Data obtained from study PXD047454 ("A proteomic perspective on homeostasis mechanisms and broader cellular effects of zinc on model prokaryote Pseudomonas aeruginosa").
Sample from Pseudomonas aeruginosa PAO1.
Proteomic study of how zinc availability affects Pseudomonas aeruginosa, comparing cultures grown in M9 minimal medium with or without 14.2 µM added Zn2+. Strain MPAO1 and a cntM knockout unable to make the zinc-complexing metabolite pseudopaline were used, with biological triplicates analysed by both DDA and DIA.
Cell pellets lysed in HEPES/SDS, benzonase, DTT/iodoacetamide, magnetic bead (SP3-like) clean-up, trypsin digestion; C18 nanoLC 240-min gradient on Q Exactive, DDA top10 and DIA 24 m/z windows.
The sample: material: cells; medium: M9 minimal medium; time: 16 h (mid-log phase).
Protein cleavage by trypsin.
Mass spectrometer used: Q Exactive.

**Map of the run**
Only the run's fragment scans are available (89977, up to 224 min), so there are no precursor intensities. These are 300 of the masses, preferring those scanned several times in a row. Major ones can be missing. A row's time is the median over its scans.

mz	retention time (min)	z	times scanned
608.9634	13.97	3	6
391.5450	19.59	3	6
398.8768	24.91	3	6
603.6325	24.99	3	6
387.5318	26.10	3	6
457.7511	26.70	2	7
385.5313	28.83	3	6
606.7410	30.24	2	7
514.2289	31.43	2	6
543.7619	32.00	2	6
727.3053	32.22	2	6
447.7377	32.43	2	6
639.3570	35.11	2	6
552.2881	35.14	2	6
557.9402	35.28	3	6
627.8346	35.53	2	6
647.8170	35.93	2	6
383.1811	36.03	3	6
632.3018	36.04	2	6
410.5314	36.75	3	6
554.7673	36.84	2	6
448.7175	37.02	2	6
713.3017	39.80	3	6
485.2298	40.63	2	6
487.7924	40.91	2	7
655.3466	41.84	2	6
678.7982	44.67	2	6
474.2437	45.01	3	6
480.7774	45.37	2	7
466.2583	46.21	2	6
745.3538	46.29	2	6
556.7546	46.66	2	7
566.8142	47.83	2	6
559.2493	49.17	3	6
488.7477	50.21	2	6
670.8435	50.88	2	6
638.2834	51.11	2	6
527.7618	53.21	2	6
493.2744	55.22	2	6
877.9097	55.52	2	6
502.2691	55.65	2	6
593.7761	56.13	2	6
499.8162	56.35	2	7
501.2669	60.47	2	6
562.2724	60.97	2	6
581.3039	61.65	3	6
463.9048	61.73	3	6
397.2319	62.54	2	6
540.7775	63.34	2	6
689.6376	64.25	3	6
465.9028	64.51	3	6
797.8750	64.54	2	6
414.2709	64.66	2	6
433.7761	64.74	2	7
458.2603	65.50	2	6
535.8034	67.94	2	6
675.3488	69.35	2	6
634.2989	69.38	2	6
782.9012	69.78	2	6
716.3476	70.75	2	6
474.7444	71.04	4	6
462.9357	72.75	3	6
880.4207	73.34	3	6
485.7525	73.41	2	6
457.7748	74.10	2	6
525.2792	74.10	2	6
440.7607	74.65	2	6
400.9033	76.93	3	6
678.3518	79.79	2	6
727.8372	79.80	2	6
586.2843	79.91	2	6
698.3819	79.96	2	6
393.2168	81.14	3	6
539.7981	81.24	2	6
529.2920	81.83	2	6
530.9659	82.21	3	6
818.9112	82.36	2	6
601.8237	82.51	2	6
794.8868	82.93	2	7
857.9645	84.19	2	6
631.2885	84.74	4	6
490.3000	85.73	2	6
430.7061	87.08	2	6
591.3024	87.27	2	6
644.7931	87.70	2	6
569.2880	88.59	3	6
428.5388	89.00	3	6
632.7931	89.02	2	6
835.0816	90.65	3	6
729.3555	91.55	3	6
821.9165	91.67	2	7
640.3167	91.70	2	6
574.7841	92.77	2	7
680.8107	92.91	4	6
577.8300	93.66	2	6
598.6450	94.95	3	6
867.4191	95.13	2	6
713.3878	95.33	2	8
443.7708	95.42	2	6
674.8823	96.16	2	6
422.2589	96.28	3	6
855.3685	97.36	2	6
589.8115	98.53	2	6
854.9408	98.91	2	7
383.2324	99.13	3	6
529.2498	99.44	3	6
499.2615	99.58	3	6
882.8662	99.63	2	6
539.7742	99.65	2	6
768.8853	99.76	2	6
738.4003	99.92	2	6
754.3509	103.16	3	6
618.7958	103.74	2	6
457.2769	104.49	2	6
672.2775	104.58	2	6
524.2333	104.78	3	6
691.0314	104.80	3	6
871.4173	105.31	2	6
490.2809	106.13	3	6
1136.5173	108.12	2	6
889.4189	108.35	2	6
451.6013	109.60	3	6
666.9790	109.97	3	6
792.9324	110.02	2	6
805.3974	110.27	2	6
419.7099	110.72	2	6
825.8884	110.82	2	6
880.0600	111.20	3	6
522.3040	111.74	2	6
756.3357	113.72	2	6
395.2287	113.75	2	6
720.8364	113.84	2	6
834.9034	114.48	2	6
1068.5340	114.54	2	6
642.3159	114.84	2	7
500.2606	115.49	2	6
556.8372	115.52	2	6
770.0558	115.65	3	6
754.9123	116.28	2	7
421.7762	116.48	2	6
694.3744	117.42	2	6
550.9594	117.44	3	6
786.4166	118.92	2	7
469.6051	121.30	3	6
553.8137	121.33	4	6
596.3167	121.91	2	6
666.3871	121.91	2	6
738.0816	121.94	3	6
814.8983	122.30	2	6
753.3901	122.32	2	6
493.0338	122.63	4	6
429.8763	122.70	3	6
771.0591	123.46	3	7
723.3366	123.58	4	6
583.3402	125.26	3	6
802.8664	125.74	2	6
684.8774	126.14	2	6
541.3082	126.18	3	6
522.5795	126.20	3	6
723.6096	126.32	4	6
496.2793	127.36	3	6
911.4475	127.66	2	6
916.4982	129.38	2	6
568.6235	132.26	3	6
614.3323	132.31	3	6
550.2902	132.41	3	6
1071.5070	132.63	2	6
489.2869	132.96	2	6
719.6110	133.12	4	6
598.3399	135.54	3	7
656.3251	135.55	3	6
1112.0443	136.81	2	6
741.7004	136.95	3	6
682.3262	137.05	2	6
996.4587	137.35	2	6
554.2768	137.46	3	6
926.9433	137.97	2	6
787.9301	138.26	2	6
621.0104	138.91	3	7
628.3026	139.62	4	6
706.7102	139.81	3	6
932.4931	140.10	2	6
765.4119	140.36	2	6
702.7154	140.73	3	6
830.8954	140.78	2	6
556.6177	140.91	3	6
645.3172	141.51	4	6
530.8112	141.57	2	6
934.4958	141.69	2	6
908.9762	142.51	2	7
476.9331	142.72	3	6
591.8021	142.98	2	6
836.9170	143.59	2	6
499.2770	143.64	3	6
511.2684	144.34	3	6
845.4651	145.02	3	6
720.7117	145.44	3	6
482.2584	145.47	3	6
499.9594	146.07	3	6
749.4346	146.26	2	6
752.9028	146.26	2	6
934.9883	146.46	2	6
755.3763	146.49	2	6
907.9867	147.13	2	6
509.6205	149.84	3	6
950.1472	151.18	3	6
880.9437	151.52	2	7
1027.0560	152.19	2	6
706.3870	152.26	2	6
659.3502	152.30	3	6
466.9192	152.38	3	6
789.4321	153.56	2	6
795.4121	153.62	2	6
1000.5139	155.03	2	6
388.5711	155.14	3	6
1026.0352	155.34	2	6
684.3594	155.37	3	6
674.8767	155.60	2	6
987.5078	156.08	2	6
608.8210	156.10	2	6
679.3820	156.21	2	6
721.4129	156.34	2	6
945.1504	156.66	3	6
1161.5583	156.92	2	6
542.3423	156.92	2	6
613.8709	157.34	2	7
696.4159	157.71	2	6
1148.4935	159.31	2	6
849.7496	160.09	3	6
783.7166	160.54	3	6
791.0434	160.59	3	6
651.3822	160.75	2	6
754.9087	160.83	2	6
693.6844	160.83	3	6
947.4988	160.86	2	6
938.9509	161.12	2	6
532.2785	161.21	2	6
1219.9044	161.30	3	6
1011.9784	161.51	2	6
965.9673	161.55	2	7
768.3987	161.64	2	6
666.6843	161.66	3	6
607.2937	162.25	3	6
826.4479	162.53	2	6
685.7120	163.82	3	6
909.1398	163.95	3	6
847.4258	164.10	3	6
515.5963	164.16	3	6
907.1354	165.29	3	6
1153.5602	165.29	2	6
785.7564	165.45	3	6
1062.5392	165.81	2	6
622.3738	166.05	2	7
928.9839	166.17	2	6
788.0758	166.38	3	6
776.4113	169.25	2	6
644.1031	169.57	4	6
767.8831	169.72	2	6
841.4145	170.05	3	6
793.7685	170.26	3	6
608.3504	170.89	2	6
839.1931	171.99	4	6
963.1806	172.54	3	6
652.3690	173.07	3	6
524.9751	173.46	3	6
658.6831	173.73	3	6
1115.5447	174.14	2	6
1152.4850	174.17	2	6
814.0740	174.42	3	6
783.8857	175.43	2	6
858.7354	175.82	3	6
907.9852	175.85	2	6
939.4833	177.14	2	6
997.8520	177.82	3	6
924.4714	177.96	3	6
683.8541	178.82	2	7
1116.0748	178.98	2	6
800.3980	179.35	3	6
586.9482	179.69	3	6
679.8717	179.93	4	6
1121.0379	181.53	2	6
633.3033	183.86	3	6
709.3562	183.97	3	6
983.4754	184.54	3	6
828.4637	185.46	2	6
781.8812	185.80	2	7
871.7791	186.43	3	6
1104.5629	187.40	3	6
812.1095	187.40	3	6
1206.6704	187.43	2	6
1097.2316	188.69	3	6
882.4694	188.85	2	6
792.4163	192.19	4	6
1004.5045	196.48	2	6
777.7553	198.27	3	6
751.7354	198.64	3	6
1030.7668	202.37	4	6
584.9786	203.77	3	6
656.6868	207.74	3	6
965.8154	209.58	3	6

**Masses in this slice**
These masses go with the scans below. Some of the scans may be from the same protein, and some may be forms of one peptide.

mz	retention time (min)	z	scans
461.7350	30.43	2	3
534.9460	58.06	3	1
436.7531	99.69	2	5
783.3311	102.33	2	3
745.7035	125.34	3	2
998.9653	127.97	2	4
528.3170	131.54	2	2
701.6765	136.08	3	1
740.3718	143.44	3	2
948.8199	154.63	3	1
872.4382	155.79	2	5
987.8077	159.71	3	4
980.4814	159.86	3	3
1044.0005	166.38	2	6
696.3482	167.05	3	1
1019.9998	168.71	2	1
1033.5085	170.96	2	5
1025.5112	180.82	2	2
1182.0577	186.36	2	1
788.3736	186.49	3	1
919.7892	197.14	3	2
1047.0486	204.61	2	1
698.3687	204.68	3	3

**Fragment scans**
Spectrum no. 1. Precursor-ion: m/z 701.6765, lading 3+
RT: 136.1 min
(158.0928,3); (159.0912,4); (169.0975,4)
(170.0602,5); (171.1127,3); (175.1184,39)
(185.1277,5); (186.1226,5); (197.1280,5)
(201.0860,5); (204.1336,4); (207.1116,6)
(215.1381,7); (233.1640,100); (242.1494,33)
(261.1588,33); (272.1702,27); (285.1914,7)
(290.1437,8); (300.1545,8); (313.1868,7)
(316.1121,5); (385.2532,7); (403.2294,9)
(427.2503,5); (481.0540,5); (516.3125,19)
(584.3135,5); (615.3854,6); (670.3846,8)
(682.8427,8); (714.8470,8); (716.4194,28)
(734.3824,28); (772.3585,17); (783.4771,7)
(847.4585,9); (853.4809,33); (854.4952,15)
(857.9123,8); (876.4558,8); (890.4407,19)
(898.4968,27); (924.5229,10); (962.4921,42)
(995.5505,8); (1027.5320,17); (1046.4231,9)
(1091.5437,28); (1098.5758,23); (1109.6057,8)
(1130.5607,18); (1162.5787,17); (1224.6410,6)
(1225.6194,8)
Labelled peaks:
233.1640  a2
175.1184  y1
853.4809  y7
261.1588  b2
716.4194  y6
516.3125  y4
772.3585  y14²⁺
924.5229  y8
403.2294  y3
682.8427  y13-CH4SO²⁺
290.1437  y2
300.1545  int LEG
1109.6057  y10
995.5505  y9
714.8470  y13²⁺
1224.6410  y11
615.3854  y5
427.2503  y7²⁺
171.1127  int GL
158.0928  y1-NH3
Best candidate: FLEGLDGM[Oxidation]DNAAHTVLLDR
Estimated confidence: 99%
Source protein: WG repeat-containing protein (PA3716, Q9HXS5)
Another precursor seems to contribute: AGLAEDLTM[Oxidation]TLPR (2+, m/z 702.37): b3 242.1494, y2 272.1702, b4 313.1868, y3 385.2532, y6 734.3824, y8 962.4921, y9 1091.5437, y10 1162.5787

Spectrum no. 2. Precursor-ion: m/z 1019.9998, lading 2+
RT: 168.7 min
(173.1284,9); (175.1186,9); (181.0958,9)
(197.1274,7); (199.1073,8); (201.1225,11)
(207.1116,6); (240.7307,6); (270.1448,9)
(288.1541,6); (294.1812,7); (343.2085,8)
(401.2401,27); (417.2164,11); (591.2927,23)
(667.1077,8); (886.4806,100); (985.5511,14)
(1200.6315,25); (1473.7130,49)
Labelled peaks:
886.4806  y8
1473.7130  y14
1200.6315  y11
591.2927  y5
985.5511  y9
417.2164  b4-H2O
201.1225  b2
270.1448  b3-H2O
175.1186  y1
173.1284  a2
197.1274  int VP
288.1541  b3
Best candidate: TVSFMGSESQVPVVGLMDR
Estimated confidence: 90%
Source protein: WG repeat-containing protein (PA3716, Q9HXS5)

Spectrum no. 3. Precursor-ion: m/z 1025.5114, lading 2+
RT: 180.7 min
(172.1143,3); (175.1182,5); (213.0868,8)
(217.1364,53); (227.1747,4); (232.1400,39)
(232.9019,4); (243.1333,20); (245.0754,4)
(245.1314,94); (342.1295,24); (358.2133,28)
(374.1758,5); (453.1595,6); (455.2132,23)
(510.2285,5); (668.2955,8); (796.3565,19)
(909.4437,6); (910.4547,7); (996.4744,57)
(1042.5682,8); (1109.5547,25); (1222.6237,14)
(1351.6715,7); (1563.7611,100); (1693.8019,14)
Labelled peaks:
1563.7611  y14
245.1314  b2
996.4744  y9
217.1364  a2
232.1400  y2
358.2133  b3
1109.5547  y10
342.1295  int EPD
455.2132  int LEPD
243.1333  int LE
796.3565  y7
1222.6237  y11
213.0868  int PD
668.2955  y6
1351.6715  y12
909.4437  y8
175.1182  y1
510.2285  y4
227.1747  int LL
245.0754  int DE
Best candidate: MLLEPDELISIQSAYDGR
Estimated confidence: 99%
Source protein: WG repeat-containing protein (PA3716, Q9HXS5)

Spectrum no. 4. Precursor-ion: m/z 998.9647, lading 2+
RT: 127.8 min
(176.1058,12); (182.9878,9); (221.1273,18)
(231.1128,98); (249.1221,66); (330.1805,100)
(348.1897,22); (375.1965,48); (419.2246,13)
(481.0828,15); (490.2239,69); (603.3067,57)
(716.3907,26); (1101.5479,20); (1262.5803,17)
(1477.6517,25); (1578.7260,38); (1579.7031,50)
Labelled peaks:
330.1805  b3-H2O
231.1128  b2-H2O
490.2239  y5
249.1221  b2
603.3067  y6
375.1965  y4
716.3907  y7
1477.6517  y14
348.1897  b3
1101.5479  y11
221.1273  a2
419.2246  b4
Best candidate: FTVATTDC[Carbamidomethyl]GAEQLLDGNGK
Estimated confidence: 99%
Source protein: WG repeat-containing protein (PA3716, Q9HXS5)

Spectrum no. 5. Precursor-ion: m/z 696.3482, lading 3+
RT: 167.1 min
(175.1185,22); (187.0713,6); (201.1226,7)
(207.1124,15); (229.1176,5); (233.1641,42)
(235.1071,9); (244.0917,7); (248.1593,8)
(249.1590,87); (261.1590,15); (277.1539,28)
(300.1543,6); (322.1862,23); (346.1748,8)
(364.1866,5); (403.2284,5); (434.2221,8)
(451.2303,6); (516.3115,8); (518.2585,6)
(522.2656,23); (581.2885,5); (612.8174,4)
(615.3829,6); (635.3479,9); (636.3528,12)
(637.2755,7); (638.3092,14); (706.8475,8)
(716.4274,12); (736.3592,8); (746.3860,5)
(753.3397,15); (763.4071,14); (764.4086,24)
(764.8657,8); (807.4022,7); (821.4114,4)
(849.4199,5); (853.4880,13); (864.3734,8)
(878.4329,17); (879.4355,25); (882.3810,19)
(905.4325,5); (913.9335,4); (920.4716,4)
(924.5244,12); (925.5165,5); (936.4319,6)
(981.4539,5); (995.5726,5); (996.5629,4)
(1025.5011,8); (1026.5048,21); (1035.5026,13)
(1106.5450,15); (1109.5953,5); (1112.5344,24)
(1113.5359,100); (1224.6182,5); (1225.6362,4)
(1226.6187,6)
Compared with scan 1, this peptide measures about 15.98 Da lighter. The peaks in common include scan 1's y3, y4, y5, y6, y7, y8, y10 and y11. Shifted by that mass, divided by the ion's charge: that scan's y13²⁺ to 706.8475.
Labelled peaks:
233.1641  a2
175.1185  y1
261.1590  b2
853.4880  y7
924.5244  y8
716.4274  y6
706.8475  y13²⁺
516.3115  y4
300.1543  int LEG
615.3829  y5
1224.6182  y11
1109.5953  y10
905.4325  y17-NH3²⁺
849.4199  y16²⁺
403.2284  y3
913.9335  y17²⁺
612.8174  y11²⁺
Best candidate: FLEGLDGMDNAAHTVLLDR
Estimated confidence: 99%
Source protein: WG repeat-containing protein (PA3716, Q9HXS5)
Another precursor seems to contribute: VGDEVHVALDAVEDGFGETK (3+, m/z 696.34): y2 248.1593, y4 434.2221, y5 581.2885, y6 638.3092, b7 736.3592, y7 753.3397, b8 807.4022, y8 882.3810, y9 981.4539, b10 1035.5026, b11 1106.5450

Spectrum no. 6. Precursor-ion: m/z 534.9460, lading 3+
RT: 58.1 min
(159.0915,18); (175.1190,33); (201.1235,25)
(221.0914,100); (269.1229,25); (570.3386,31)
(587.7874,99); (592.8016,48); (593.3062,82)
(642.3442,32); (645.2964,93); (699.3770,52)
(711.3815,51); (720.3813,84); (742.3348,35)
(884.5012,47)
Labelled peaks:
221.0914  b2
720.3813  y14²⁺
699.3770  y6
711.3815  y14-H2O²⁺
592.8016  y11²⁺
884.5012  y8
175.1190  y1
642.3442  y12²⁺
570.3386  y5
Best candidate: YGVVDGQGKEVQAPR
Estimated confidence: 99%
Source protein: WG repeat-containing protein (PA3716, Q9HXS5)

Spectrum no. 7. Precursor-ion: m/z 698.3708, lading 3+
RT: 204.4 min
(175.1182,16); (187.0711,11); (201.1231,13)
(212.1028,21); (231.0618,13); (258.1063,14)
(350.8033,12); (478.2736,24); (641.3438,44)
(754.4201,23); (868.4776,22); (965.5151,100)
Labelled peaks:
965.5151  y8
641.3438  y5
478.2736  y4
754.4201  y6
868.4776  y7
212.1028  int PN
175.1182  y1
258.1063  int GEA
201.1231  int LS
231.0618  b2
187.0711  int GE
Best candidate: DDIGEALSLLTPNLYGFVR
Estimated confidence: 90%
Source protein: WG repeat-containing protein (PA3716, Q9HXS5)

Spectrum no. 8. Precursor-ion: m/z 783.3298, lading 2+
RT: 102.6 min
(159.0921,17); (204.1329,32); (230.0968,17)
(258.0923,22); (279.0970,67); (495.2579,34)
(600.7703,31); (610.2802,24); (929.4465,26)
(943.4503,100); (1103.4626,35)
Labelled peaks:
943.4503  y8
279.0970  b2
1103.4626  y9
495.2579  y4
204.1329  y2
600.7703  y10²⁺
610.2802  y5
258.0923  int PC[Carbamidomethyl]
230.0968  int PC[Carbamidomethyl]-CO
Best candidate: YDSPC[Carbamidomethyl]GYLDYQGK
Estimated confidence: 99%
Source protein: WG repeat-containing protein (PA3716, Q9HXS5)

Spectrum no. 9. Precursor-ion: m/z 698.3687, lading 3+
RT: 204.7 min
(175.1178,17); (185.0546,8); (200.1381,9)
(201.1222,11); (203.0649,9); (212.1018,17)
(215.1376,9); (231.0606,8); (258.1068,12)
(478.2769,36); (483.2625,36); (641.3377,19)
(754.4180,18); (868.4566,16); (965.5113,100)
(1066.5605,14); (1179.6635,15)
Same precursor as scan 7 and at about the same time. The peaks in common include that scan's b2, y1, y4, y5, y6 and y8.
Labelled peaks:
965.5113  y8
483.2625  y8²⁺
478.2769  y4
641.3377  y5
754.4180  y6
212.1018  int PN
175.1178  y1
868.4566  y7
1179.6635  y10
1066.5605  y9
258.1068  int GEA
201.1222  int LS
215.1376  int LT
203.0649  a2
231.0606  b2
Best candidate: DDIGEALSLLTPNLYGFVR
Estimated confidence: 99%
Source protein: WG repeat-containing protein (PA3716, Q9HXS5)

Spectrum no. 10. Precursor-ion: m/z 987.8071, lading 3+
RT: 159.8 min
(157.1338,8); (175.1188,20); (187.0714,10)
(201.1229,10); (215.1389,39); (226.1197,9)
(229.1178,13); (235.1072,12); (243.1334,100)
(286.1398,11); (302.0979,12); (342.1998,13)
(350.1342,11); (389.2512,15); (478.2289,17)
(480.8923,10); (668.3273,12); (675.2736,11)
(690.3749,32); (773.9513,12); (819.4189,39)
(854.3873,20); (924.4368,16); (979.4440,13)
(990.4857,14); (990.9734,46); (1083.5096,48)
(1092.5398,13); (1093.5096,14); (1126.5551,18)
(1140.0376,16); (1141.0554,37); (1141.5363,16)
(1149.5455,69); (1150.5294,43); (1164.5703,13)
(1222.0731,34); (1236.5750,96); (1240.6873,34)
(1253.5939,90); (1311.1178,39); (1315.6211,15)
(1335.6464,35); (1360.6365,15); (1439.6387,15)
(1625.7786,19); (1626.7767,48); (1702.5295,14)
Labelled peaks:
243.1334  b2
1236.5750  y12
1253.5939  y23²⁺
1149.5455  y11
1626.7767  b14
819.4189  y7
215.1389  a2
1141.0554  y21²⁺
1335.6464  y13
690.3749  y6
175.1188  y1
389.2512  y3
342.1998  b3
229.1178  int EV
302.0979  int GDE
668.3273  y13²⁺
201.1229  int EV-CO
226.1197  int PQ
Best candidate: LEVNPQQGYILGYEVSGTGDEATETLR, carrying a sodium ion in place of a proton (+21.982 Da) at an undetermined site
Estimated confidence: 40%
Source protein: WG repeat-containing protein (PA3716, Q9HXS5), if the peptide is right

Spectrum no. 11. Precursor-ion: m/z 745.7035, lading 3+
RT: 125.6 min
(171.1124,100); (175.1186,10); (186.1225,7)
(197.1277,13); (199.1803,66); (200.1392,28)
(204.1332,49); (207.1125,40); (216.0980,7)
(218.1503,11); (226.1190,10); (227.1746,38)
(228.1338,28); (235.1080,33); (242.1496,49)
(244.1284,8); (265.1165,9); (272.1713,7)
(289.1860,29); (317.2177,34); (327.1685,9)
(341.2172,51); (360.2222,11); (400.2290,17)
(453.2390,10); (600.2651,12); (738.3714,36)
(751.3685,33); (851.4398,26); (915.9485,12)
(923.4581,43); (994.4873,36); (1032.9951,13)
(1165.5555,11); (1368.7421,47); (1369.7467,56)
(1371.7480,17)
Labelled peaks:
171.1124  b2
204.1332  y2
242.1496  b3
317.2177  y3
751.3685  y15²⁺
1032.9951  y20²⁺
915.9485  y18²⁺
186.1225  y2-H2O
Best candidate: AVAYESLGDLHDGVM[Oxidation]SASVIGK
Estimated confidence: 90%
Source protein: WG repeat-containing protein (PA3716, Q9HXS5)

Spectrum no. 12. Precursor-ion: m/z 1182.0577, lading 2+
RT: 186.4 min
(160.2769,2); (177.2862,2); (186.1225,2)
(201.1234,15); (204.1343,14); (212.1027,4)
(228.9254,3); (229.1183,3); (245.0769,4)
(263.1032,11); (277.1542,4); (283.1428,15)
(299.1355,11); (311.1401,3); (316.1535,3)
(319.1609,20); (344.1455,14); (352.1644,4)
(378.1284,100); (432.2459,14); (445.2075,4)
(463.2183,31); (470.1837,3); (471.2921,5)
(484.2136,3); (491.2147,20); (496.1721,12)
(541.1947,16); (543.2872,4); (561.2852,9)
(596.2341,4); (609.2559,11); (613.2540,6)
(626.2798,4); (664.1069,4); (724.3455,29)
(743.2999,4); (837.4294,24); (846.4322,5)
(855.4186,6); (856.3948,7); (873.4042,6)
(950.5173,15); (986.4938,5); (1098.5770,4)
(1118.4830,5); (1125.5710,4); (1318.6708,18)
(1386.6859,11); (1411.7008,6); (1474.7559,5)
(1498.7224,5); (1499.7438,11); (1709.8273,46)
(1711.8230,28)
Labelled peaks:
378.1284  b3
1709.8273  y15
463.2183  a4
724.3455  y6
837.4294  y7
319.1609  y3
491.2147  b4
201.1234  int DI-CO
950.5173  y8
344.1455  int DDI
204.1343  y2
432.2459  y4
263.1032  b2
299.1355  int PNS
561.2852  y5
855.4186  y15²⁺
613.2540  int PNSANE
1411.7008  y12
1498.7224  y13
277.1542  int IY
212.1027  int PN
484.2136  int PNSAN
229.1183  int DI
186.1225  y2-H2O
Best candidate: FDDIYPNSANEFIIYEIDGK
Estimated confidence: 99%
Source protein: WG repeat-containing protein (PA3716, Q9HXS5)

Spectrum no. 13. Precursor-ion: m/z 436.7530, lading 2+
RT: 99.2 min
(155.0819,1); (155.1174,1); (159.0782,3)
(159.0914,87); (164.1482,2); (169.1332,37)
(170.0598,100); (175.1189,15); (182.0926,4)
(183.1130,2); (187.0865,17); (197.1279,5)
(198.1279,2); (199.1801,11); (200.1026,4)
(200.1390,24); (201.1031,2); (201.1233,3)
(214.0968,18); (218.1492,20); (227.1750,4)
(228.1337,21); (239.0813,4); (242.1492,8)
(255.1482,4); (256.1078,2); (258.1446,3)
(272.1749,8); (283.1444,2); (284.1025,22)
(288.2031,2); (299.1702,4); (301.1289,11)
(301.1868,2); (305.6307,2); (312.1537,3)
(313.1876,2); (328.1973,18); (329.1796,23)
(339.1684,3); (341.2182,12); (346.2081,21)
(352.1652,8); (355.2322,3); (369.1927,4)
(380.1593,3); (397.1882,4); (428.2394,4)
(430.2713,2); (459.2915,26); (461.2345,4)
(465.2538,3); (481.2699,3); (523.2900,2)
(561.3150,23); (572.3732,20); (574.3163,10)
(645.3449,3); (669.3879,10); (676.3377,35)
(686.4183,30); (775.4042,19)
Labelled peaks:
159.0914  imm W
686.4183  y6
459.2915  y4
200.1390  y2-H2O
329.1796  y3-NH3
284.1025  b2-NH3
346.2081  y3
218.1492  y2
572.3732  y5
328.1973  y3-H2O
341.2182  int NLI
301.1289  b2
669.3879  y6-NH3
428.2394  p-NH3²⁺
397.1882  b3-NH3
201.1233  y2-NH3
355.2322  int LIQ
313.1876  int IQA
Best candidate: WNLIQAK
Estimated confidence: 99%
Source protein: WG repeat-containing protein (PA3716, Q9HXS5)

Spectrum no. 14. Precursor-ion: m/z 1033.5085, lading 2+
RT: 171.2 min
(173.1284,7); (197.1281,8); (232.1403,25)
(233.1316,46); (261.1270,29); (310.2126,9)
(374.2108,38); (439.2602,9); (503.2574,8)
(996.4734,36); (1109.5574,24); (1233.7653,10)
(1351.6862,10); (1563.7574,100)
Relative to scan 3, the neutral mass is about 15.99 Da heavier. Recurring here: that scan's y2, y9, y10, y12 and y14. Shifted by that mass: that scan's b2 to 261.1270, b3 to 374.2108.
Labelled peaks:
1563.7574  y14
233.1316  a2
374.2108  b3
996.4734  y9
261.1270  b2
232.1403  y2
1109.5574  y10
1351.6862  y12
310.2126  b3-CH4SO
197.1281  b2-CH4SO
503.2574  b4
Best candidate: M[Oxidation]LLEPDELISIQSAYDGR
Estimated confidence: 90%
Source protein: WG repeat-containing protein (PA3716, Q9HXS5)

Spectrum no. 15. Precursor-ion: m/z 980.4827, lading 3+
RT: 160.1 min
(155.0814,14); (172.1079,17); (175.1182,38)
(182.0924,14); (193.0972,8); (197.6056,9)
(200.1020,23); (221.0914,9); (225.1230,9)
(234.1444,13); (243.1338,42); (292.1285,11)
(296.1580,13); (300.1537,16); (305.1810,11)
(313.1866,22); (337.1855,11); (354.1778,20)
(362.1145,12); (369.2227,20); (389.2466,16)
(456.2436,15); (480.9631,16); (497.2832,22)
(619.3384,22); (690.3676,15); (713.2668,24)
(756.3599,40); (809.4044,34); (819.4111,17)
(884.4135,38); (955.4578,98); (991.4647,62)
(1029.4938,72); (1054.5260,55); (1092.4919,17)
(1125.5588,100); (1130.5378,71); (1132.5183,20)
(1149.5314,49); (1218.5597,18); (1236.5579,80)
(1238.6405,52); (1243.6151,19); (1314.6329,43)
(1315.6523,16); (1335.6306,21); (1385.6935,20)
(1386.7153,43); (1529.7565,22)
Labelled peaks:
1125.5588  b10-NH3
1236.5579  y12
1029.4938  b9
991.4647  y9
1238.6405  b11-NH3
1149.5314  y11
243.1338  b2
175.1182  y1
809.4044  b7
619.3384  y5
1335.6306  y13
354.1778  int PQQ
1132.5183  y11-NH3
1218.5597  y12-H2O
819.4111  y7
389.2466  y3
456.2436  b4
690.3676  y6
225.1230  b2-H2O
221.0914  int GY
193.0972  int GY-CO
Best candidate: LEVNPQQGYILGYEVSGTGDEATETLR
Estimated confidence: 99%
Source protein: WG repeat-containing protein (PA3716, Q9HXS5)
Another precursor seems to contribute: ELGMGSFLAVAQGSDQPPR (2+, m/z 980.48): b3 300.1537, y3 369.2227, y4 497.2832, y7 756.3599, y8 884.4135, y9 955.4578, y10 1054.5260, y15 1529.7565

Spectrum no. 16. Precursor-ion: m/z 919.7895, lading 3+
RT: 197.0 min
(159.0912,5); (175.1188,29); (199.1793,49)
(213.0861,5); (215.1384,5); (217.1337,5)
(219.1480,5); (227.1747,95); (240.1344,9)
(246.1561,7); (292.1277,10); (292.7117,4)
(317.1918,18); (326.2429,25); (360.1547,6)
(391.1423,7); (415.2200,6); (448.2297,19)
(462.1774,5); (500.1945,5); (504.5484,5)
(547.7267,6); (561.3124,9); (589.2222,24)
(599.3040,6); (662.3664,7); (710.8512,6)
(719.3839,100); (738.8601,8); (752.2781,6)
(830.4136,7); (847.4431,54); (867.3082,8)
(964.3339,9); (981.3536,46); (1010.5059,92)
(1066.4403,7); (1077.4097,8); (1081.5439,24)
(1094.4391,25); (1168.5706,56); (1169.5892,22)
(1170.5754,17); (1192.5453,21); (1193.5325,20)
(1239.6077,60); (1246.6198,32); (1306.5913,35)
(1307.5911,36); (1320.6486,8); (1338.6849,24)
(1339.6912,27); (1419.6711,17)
Labelled peaks:
719.3839  y7
227.1747  b2
1010.5059  y9
1239.6077  y12
1168.5706  y11
847.4431  y8
199.1793  a2
1307.5911  b11 13C
1306.5913  b11
175.1188  y1
1339.6912  y13 13C
326.2429  b3
1081.5439  y10
1338.6849  y13
589.2222  int PFDND
1192.5453  b10
448.2297  y4
317.1918  y3
1419.6711  b12
292.1277  int YQ
561.3124  y5
246.1561  y2
830.4136  y8-NH3
662.3664  y6
360.1547  int PFD
415.2200  y8-H2O²⁺
215.1384  int TL
Best candidate: LLVPFDNDYDNIVASAYQGTLMAAR
Estimated confidence: 99%
Source protein: WG repeat-containing protein (PA3716, Q9HXS5)

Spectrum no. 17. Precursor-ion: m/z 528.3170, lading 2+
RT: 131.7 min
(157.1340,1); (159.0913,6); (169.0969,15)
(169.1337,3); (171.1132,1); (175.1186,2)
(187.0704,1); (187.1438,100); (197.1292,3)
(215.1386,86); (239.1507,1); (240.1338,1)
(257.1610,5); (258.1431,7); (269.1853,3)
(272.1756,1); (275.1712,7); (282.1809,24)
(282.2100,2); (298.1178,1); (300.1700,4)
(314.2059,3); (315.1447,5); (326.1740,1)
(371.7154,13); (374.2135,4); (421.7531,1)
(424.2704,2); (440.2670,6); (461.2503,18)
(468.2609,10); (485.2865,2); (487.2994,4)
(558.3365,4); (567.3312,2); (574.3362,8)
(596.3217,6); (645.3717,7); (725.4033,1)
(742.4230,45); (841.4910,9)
Labelled peaks:
187.1438  a2
215.1386  b2
742.4230  y6
282.1809  int PAL
461.2503  y3
169.0969  int PA
371.7154  y6²⁺
468.2609  int PALW
841.4910  y7
574.3362  y4
275.1712  y2
645.3717  y5
258.1431  y2-NH3
596.3217  int PALWQ
159.0913  imm W
315.1447  int WQ
257.1610  y2-H2O
300.1700  int LW
197.1292  b2-H2O
314.2059  b3
725.4033  y6-NH3
272.1756  int LW-CO
Best candidate: TLVPALWQK
Estimated confidence: 99%
Source protein: WG repeat-containing protein (PA3716, Q9HXS5)

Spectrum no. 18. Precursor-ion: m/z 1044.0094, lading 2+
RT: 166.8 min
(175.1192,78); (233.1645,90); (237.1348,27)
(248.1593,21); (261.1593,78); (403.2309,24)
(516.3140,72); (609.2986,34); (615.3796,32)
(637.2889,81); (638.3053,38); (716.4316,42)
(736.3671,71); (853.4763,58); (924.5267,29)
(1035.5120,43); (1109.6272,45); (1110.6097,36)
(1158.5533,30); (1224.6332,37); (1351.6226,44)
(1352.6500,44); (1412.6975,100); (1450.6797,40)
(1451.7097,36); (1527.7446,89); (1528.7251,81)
The same neutral mass as scan 5, at another charge and at about the same time. The peaks in common include that scan's b2, y1, y3, y4, y5, y6, y8 and y11.
Labelled peaks:
1412.6975  y13
233.1645  a2
175.1192  y1
261.1593  b2
516.3140  y4
1035.5120  p-NH3²⁺
716.4316  y6
1224.6332  y11
615.3796  y5
924.5267  y8
403.2309  y3
Best candidate: FLEGLDGMDNAAHTVLLDR
Estimated confidence: 99%
Source protein: WG repeat-containing protein (PA3716, Q9HXS5)

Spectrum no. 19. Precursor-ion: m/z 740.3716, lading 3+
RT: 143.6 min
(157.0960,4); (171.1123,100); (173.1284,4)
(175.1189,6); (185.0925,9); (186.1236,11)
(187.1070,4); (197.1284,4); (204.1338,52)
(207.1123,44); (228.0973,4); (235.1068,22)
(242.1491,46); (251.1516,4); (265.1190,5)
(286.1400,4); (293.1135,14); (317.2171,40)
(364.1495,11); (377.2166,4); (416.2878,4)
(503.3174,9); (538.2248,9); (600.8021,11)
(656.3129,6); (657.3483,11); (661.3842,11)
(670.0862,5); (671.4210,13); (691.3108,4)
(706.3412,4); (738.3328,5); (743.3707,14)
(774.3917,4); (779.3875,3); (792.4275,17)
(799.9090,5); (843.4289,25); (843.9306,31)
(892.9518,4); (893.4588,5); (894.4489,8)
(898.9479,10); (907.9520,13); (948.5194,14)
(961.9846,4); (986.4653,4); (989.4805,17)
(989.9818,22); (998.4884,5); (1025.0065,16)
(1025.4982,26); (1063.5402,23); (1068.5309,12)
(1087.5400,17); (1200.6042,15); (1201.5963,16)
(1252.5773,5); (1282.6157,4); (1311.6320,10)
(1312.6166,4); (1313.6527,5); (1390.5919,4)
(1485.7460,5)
Against scan 11, the neutral mass is about 16.00 Da lighter. The peaks in common include scan 11's b2, b3, y2 and y3. Shifted by that mass, divided by the ion's charge: scan 11's y15²⁺ to 743.3707, y18²⁺ to 907.9520, y20²⁺ to 1025.0065.
Labelled peaks:
171.1123  b2
204.1338  y2
242.1491  b3
207.1123  int AY-CO
317.2171  y3
843.9306  y17²⁺ 13C
843.4289  y17²⁺
1063.5402  y11
989.9818  y19²⁺ 13C
235.1068  int AY
792.4275  y8
989.4805  y19²⁺
1025.0065  y20²⁺
1200.6042  y12
948.5194  y10
743.3707  y15²⁺
293.1135  int YE
907.9520  y18²⁺
661.3842  y7
364.1495  int AYE
600.8021  y12²⁺
186.1236  y2-H2O
657.3483  y13²⁺
898.9479  y18-H2O²⁺
503.3174  y5
799.9090  y16²⁺
265.1190  int YE-CO
1485.7460  y15
706.3412  y14-NH3²⁺
251.1516  int LH
187.1070  y2-NH3
416.2878  y4
286.1400  int LGD
157.0960  int GV
Best candidate: AVAYESLGDLHDGVMSASVIGK
Estimated confidence: 99%
Source protein: WG repeat-containing protein (PA3716, Q9HXS5)

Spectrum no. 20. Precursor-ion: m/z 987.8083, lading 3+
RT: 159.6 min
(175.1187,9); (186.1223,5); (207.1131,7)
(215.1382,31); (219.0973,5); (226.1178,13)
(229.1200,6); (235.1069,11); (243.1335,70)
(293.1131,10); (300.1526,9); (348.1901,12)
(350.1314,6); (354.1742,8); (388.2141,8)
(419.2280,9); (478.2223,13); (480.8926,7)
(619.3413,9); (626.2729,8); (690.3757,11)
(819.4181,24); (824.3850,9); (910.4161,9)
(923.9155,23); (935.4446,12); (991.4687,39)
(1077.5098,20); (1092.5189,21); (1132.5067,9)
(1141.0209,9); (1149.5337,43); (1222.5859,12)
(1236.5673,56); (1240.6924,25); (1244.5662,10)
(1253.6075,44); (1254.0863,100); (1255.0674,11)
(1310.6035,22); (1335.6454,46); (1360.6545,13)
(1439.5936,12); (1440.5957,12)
Relative to scan 15, the neutral mass is about 21.98 Da heavier. Recurring here: that scan's y1, y5, y6, y7, y9, y11, y12 and y13.
Labelled peaks:
243.1335  b2
1236.5673  y12
1335.6454  y13
1149.5337  y11
991.4687  y9
215.1382  a2
819.4181  y7
1310.6035  y24²⁺
1092.5189  y10
226.1178  int PQ
690.3757  y6
1141.0209  y21²⁺
619.3413  y5
910.4161  y17²⁺
1132.5067  y11-NH3
175.1187  y1
354.1742  int PQQ
229.1200  int EV
186.1223  y3-H2O²⁺
Best candidate: LEVNPQQGYILGYEVSGTGDEATETLR with a sodium ion in place of a proton (+21.982 Da); the site is not settled
Estimated confidence: 90%
Source protein: WG repeat-containing protein (PA3716, Q9HXS5)

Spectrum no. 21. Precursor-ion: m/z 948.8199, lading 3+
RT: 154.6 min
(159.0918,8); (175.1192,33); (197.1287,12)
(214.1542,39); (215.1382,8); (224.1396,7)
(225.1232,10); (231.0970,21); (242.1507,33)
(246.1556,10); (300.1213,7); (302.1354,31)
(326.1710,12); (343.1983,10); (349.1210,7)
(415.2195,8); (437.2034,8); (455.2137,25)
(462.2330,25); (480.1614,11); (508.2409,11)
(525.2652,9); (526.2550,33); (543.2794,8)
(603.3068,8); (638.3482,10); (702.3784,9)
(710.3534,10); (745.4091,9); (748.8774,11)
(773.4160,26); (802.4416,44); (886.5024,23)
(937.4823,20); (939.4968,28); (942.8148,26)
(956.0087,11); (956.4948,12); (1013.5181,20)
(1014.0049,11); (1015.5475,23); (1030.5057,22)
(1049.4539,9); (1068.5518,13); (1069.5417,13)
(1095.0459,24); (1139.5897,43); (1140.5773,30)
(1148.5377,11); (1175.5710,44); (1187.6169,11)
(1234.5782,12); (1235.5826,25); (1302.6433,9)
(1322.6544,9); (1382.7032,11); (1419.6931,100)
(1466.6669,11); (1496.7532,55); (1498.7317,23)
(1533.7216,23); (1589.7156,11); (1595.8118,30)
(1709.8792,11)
Labelled peaks:
1496.7532  y15
802.4416  y8
1139.5897  y11
214.1542  a2
175.1192  y1
526.2550  b5-NH3
242.1507  b2
302.1354  int TEA
1595.8118  y16
939.4968  y9
942.8148  p-H2O³⁺
455.2137  b4-NH3
462.2330  y4
1095.0459  y21²⁺
231.0970  int TE
1013.5181  y20²⁺
1068.5518  y10
326.1710  b3-NH3
197.1287  int LT-H2O
1382.7032  y14
956.0087  y19²⁺
748.8774  y15²⁺
343.1983  b3
225.1232  b2-NH3
638.3482  b6-H2O
525.2652  b5-H2O
415.2195  int LTEA
215.1382  int LT
543.2794  b5
224.1396  b2-H2O
Best candidate: QLTEALYDTTLVNGSVAEHGGLISAER
Estimated confidence: 99%
Source protein: WG repeat-containing protein (PA3716, Q9HXS5)

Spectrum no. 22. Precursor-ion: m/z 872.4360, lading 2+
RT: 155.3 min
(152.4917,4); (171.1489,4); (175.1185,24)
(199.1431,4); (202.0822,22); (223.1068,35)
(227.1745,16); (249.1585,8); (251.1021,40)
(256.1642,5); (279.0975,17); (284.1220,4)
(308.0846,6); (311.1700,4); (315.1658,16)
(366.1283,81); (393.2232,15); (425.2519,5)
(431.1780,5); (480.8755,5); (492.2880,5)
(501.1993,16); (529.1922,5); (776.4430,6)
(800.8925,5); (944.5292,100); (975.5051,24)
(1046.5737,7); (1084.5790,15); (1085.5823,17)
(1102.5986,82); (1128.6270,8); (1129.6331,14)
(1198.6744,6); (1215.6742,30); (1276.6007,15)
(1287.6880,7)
Labelled peaks:
944.5292  y9
1102.5986  y11
366.1283  b3
251.1021  b2
223.1068  a2
1215.6742  y12
175.1185  y1
1085.5823  y11-H2O 13C
279.0975  int YD
501.1993  a4
1084.5790  y11-H2O
393.2232  y3
776.4430  y7
529.1922  b4
492.2880  y4
Best candidate: SYDYLGTPANGLVAFR
Estimated confidence: 99%
Source protein: WG repeat-containing protein (PA3716, Q9HXS5)

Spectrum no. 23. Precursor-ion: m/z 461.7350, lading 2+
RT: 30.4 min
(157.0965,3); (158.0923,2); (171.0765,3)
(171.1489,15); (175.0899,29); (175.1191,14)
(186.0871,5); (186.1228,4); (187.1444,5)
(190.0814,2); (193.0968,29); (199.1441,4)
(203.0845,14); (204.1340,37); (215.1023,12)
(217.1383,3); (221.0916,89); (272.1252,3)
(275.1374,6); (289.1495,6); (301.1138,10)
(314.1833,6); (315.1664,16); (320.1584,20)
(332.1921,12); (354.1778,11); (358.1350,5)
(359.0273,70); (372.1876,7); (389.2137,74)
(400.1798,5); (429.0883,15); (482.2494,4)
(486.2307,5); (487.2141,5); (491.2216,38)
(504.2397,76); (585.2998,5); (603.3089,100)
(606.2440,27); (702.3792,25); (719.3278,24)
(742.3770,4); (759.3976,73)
Labelled peaks:
603.3089  y6
221.0916  b2
504.2397  y5
389.2137  y4
759.3976  y8
204.1340  y2
193.0968  a2
702.3792  y7
719.3278  b7
320.1584  b3
315.1664  y3-NH3
171.1489  int VV-CO
332.1921  y3
215.1023  int VD
301.1138  int DGQ
372.1876  y4-NH3
314.1833  y3-H2O
585.2998  y6-H2O
400.1798  int VDGQ
358.1350  int DGQG
487.2141  y5-NH3
186.0871  int GQ
486.2307  y5-H2O
199.1441  int VV
186.1228  y2-H2O
742.3770  y8-NH3
272.1252  int VDG
157.0965  int GV
158.0923  int GQ-CO
Best candidate: YGVVDGQGK
Estimated confidence: 99%
Source protein: WG repeat-containing protein (PA3716, Q9HXS5)

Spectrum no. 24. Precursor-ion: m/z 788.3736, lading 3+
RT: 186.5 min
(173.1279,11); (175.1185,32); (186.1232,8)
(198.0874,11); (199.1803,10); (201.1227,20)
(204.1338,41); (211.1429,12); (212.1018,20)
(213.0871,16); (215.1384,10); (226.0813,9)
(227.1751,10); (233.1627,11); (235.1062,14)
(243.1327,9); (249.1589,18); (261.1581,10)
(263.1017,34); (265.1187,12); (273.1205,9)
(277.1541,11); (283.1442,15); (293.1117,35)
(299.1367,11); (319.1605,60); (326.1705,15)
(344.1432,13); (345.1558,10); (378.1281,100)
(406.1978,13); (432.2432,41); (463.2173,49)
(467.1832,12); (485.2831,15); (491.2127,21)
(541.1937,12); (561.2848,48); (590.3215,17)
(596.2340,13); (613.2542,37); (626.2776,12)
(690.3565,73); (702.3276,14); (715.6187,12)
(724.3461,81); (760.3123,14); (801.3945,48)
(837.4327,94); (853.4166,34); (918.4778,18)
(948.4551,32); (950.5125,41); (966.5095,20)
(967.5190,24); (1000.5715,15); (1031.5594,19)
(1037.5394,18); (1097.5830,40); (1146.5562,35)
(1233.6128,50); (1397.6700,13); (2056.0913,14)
The same neutral mass as scan 12, at another charge and at about the same time. Recurring here: that scan's b4, y2, y3, y4, y5, y6, y7 and y8.
Labelled peaks:
378.1281  b3
837.4327  y7
724.3461  y6
319.1605  y3
463.2173  a4
561.2848  y5
204.1338  y2
950.5125  y8
432.2432  y4
1097.5830  y9
613.2542  int PNSANE
263.1017  b2
491.2127  b4
235.1062  a2
406.1978  int IYE
344.1432  int DDI
273.1205  int NSA
186.1232  y2-H2O
Best candidate: FDDIYPNSANEFIIYEIDGK
Estimated confidence: 99%
Source protein: WG repeat-containing protein (PA3716, Q9HXS5)
Another precursor seems to contribute: DRDIAMVFQSYALYPTMSVR (3+, m/z 788.39): y1 175.1185, y6 690.3565, b7 801.3945, y7 853.4166, b8 948.4551, y8 966.5095, y9 1037.5394

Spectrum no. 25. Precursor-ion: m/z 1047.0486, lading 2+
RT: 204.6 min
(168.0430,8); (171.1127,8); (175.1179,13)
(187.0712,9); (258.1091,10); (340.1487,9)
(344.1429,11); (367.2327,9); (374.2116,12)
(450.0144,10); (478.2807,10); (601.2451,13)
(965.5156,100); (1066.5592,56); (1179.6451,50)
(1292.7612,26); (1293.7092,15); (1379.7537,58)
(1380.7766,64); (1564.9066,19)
The same neutral mass as scan 9, at another charge and at about the same time. Recurring here: scan 9's y1, y4, y8, y9 and y10.
Labelled peaks:
965.5156  y8
1379.7537  y12
1066.5592  y9
1179.6451  y10
175.1179  y1
601.2451  b6
344.1429  b3
478.2807  y4
258.1091  int GEA
187.0712  int GE
171.1127  int IG
Best candidate: DDIGEALSLLTPNLYGFVR
Estimated confidence: 99%
Source protein: WG repeat-containing protein (PA3716, Q9HXS5)

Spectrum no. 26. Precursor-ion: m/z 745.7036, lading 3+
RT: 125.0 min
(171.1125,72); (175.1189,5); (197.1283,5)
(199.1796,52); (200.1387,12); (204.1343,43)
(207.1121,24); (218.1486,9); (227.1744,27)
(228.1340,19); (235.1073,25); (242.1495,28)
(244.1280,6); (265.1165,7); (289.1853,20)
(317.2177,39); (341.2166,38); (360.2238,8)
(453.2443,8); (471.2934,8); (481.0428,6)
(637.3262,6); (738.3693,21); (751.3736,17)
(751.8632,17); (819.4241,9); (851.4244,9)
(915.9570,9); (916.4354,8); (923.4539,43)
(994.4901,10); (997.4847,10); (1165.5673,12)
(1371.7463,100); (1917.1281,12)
The same precursor as scan 11. Shared peaks include that scan's b2, b3, y2, y3, y15²⁺ and y18²⁺.
Labelled peaks:
171.1125  b2
204.1343  y2
317.2177  y3
242.1495  b3
751.3736  y15²⁺
997.4847  y19²⁺
851.4244  y17²⁺
915.9570  y18²⁺
819.4241  y17-CH4SO²⁺
Best candidate: AVAYESLGDLHDGVM[Oxidation]SASVIGK
Estimated confidence: 90%
Source protein: WG repeat-containing protein (PA3716, Q9HXS5)

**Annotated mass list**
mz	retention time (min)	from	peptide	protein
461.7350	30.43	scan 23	YGVVDGQGK	WG repeat-containing protein (Q9HXS5)
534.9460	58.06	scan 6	YGVVDGQGKEVQAPR	WG repeat-containing protein (Q9HXS5)
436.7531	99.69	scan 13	WNLIQAK	WG repeat-containing protein (Q9HXS5)
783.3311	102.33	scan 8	YDSPC[Carbamidomethyl]GYLDYQGK	WG repeat-containing protein (Q9HXS5)
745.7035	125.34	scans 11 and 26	AVAYESLGDLHDGVM[Oxidation]SASVIGK	WG repeat-containing protein (Q9HXS5)
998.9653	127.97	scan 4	FTVATTDC[Carbamidomethyl]GAEQLLDGNGK	WG repeat-containing protein (Q9HXS5)
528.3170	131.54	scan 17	TLVPALWQK	WG repeat-containing protein (Q9HXS5)
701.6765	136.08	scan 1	FLEGLDGM[Oxidation]DNAAHTVLLDR	WG repeat-containing protein (Q9HXS5)
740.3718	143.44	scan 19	AVAYESLGDLHDGVMSASVIGK	WG repeat-containing protein (Q9HXS5)
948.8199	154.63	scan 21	QLTEALYDTTLVNGSVAEHGGLISAER	WG repeat-containing protein (Q9HXS5)
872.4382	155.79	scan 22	SYDYLGTPANGLVAFR	WG repeat-containing protein (Q9HXS5)
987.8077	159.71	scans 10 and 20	LEVNPQQGYILGYEVSGTGDEATETLR and a sodium ion in place of a proton (+21.982 Da), position not fixed by the fragments	WG repeat-containing protein (Q9HXS5)
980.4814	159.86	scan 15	LEVNPQQGYILGYEVSGTGDEATETLR	WG repeat-containing protein (Q9HXS5)
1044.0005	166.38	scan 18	FLEGLDGMDNAAHTVLLDR	WG repeat-containing protein (Q9HXS5)
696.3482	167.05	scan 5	FLEGLDGMDNAAHTVLLDR	WG repeat-containing protein (Q9HXS5)
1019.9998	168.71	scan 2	TVSFMGSESQVPVVGLMDR	WG repeat-containing protein (Q9HXS5)
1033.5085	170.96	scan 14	M[Oxidation]LLEPDELISIQSAYDGR	WG repeat-containing protein (Q9HXS5)
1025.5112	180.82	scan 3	MLLEPDELISIQSAYDGR	WG repeat-containing protein (Q9HXS5)
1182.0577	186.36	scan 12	FDDIYPNSANEFIIYEIDGK	WG repeat-containing protein (Q9HXS5)
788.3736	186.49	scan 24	FDDIYPNSANEFIIYEIDGK	WG repeat-containing protein (Q9HXS5)
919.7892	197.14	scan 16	LLVPFDNDYDNIVASAYQGTLMAAR	WG repeat-containing protein (Q9HXS5)
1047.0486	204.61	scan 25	DDIGEALSLLTPNLYGFVR	WG repeat-containing protein (Q9HXS5)
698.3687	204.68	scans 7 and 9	DDIGEALSLLTPNLYGFVR	WG repeat-containing protein (Q9HXS5)

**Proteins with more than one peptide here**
- Scans 1, 2, 3, 4, 5, 6, 7, 8, 9, 11, 12, 13, 14, 15, 16, 17, 18, 19, 20, 21, 22, 23, 24, 25 and 26: 16 peptides of WG repeat-containing protein (PA3716, Q9HXS5). These scans cover residues 67-91, 95-101, 108-126, 130-164, 174-200, 216-237, 254-269, 272-284, 403-421, 425-461, 465-500 and 511-529 of its 568 residues. Scan 10 may belong here too.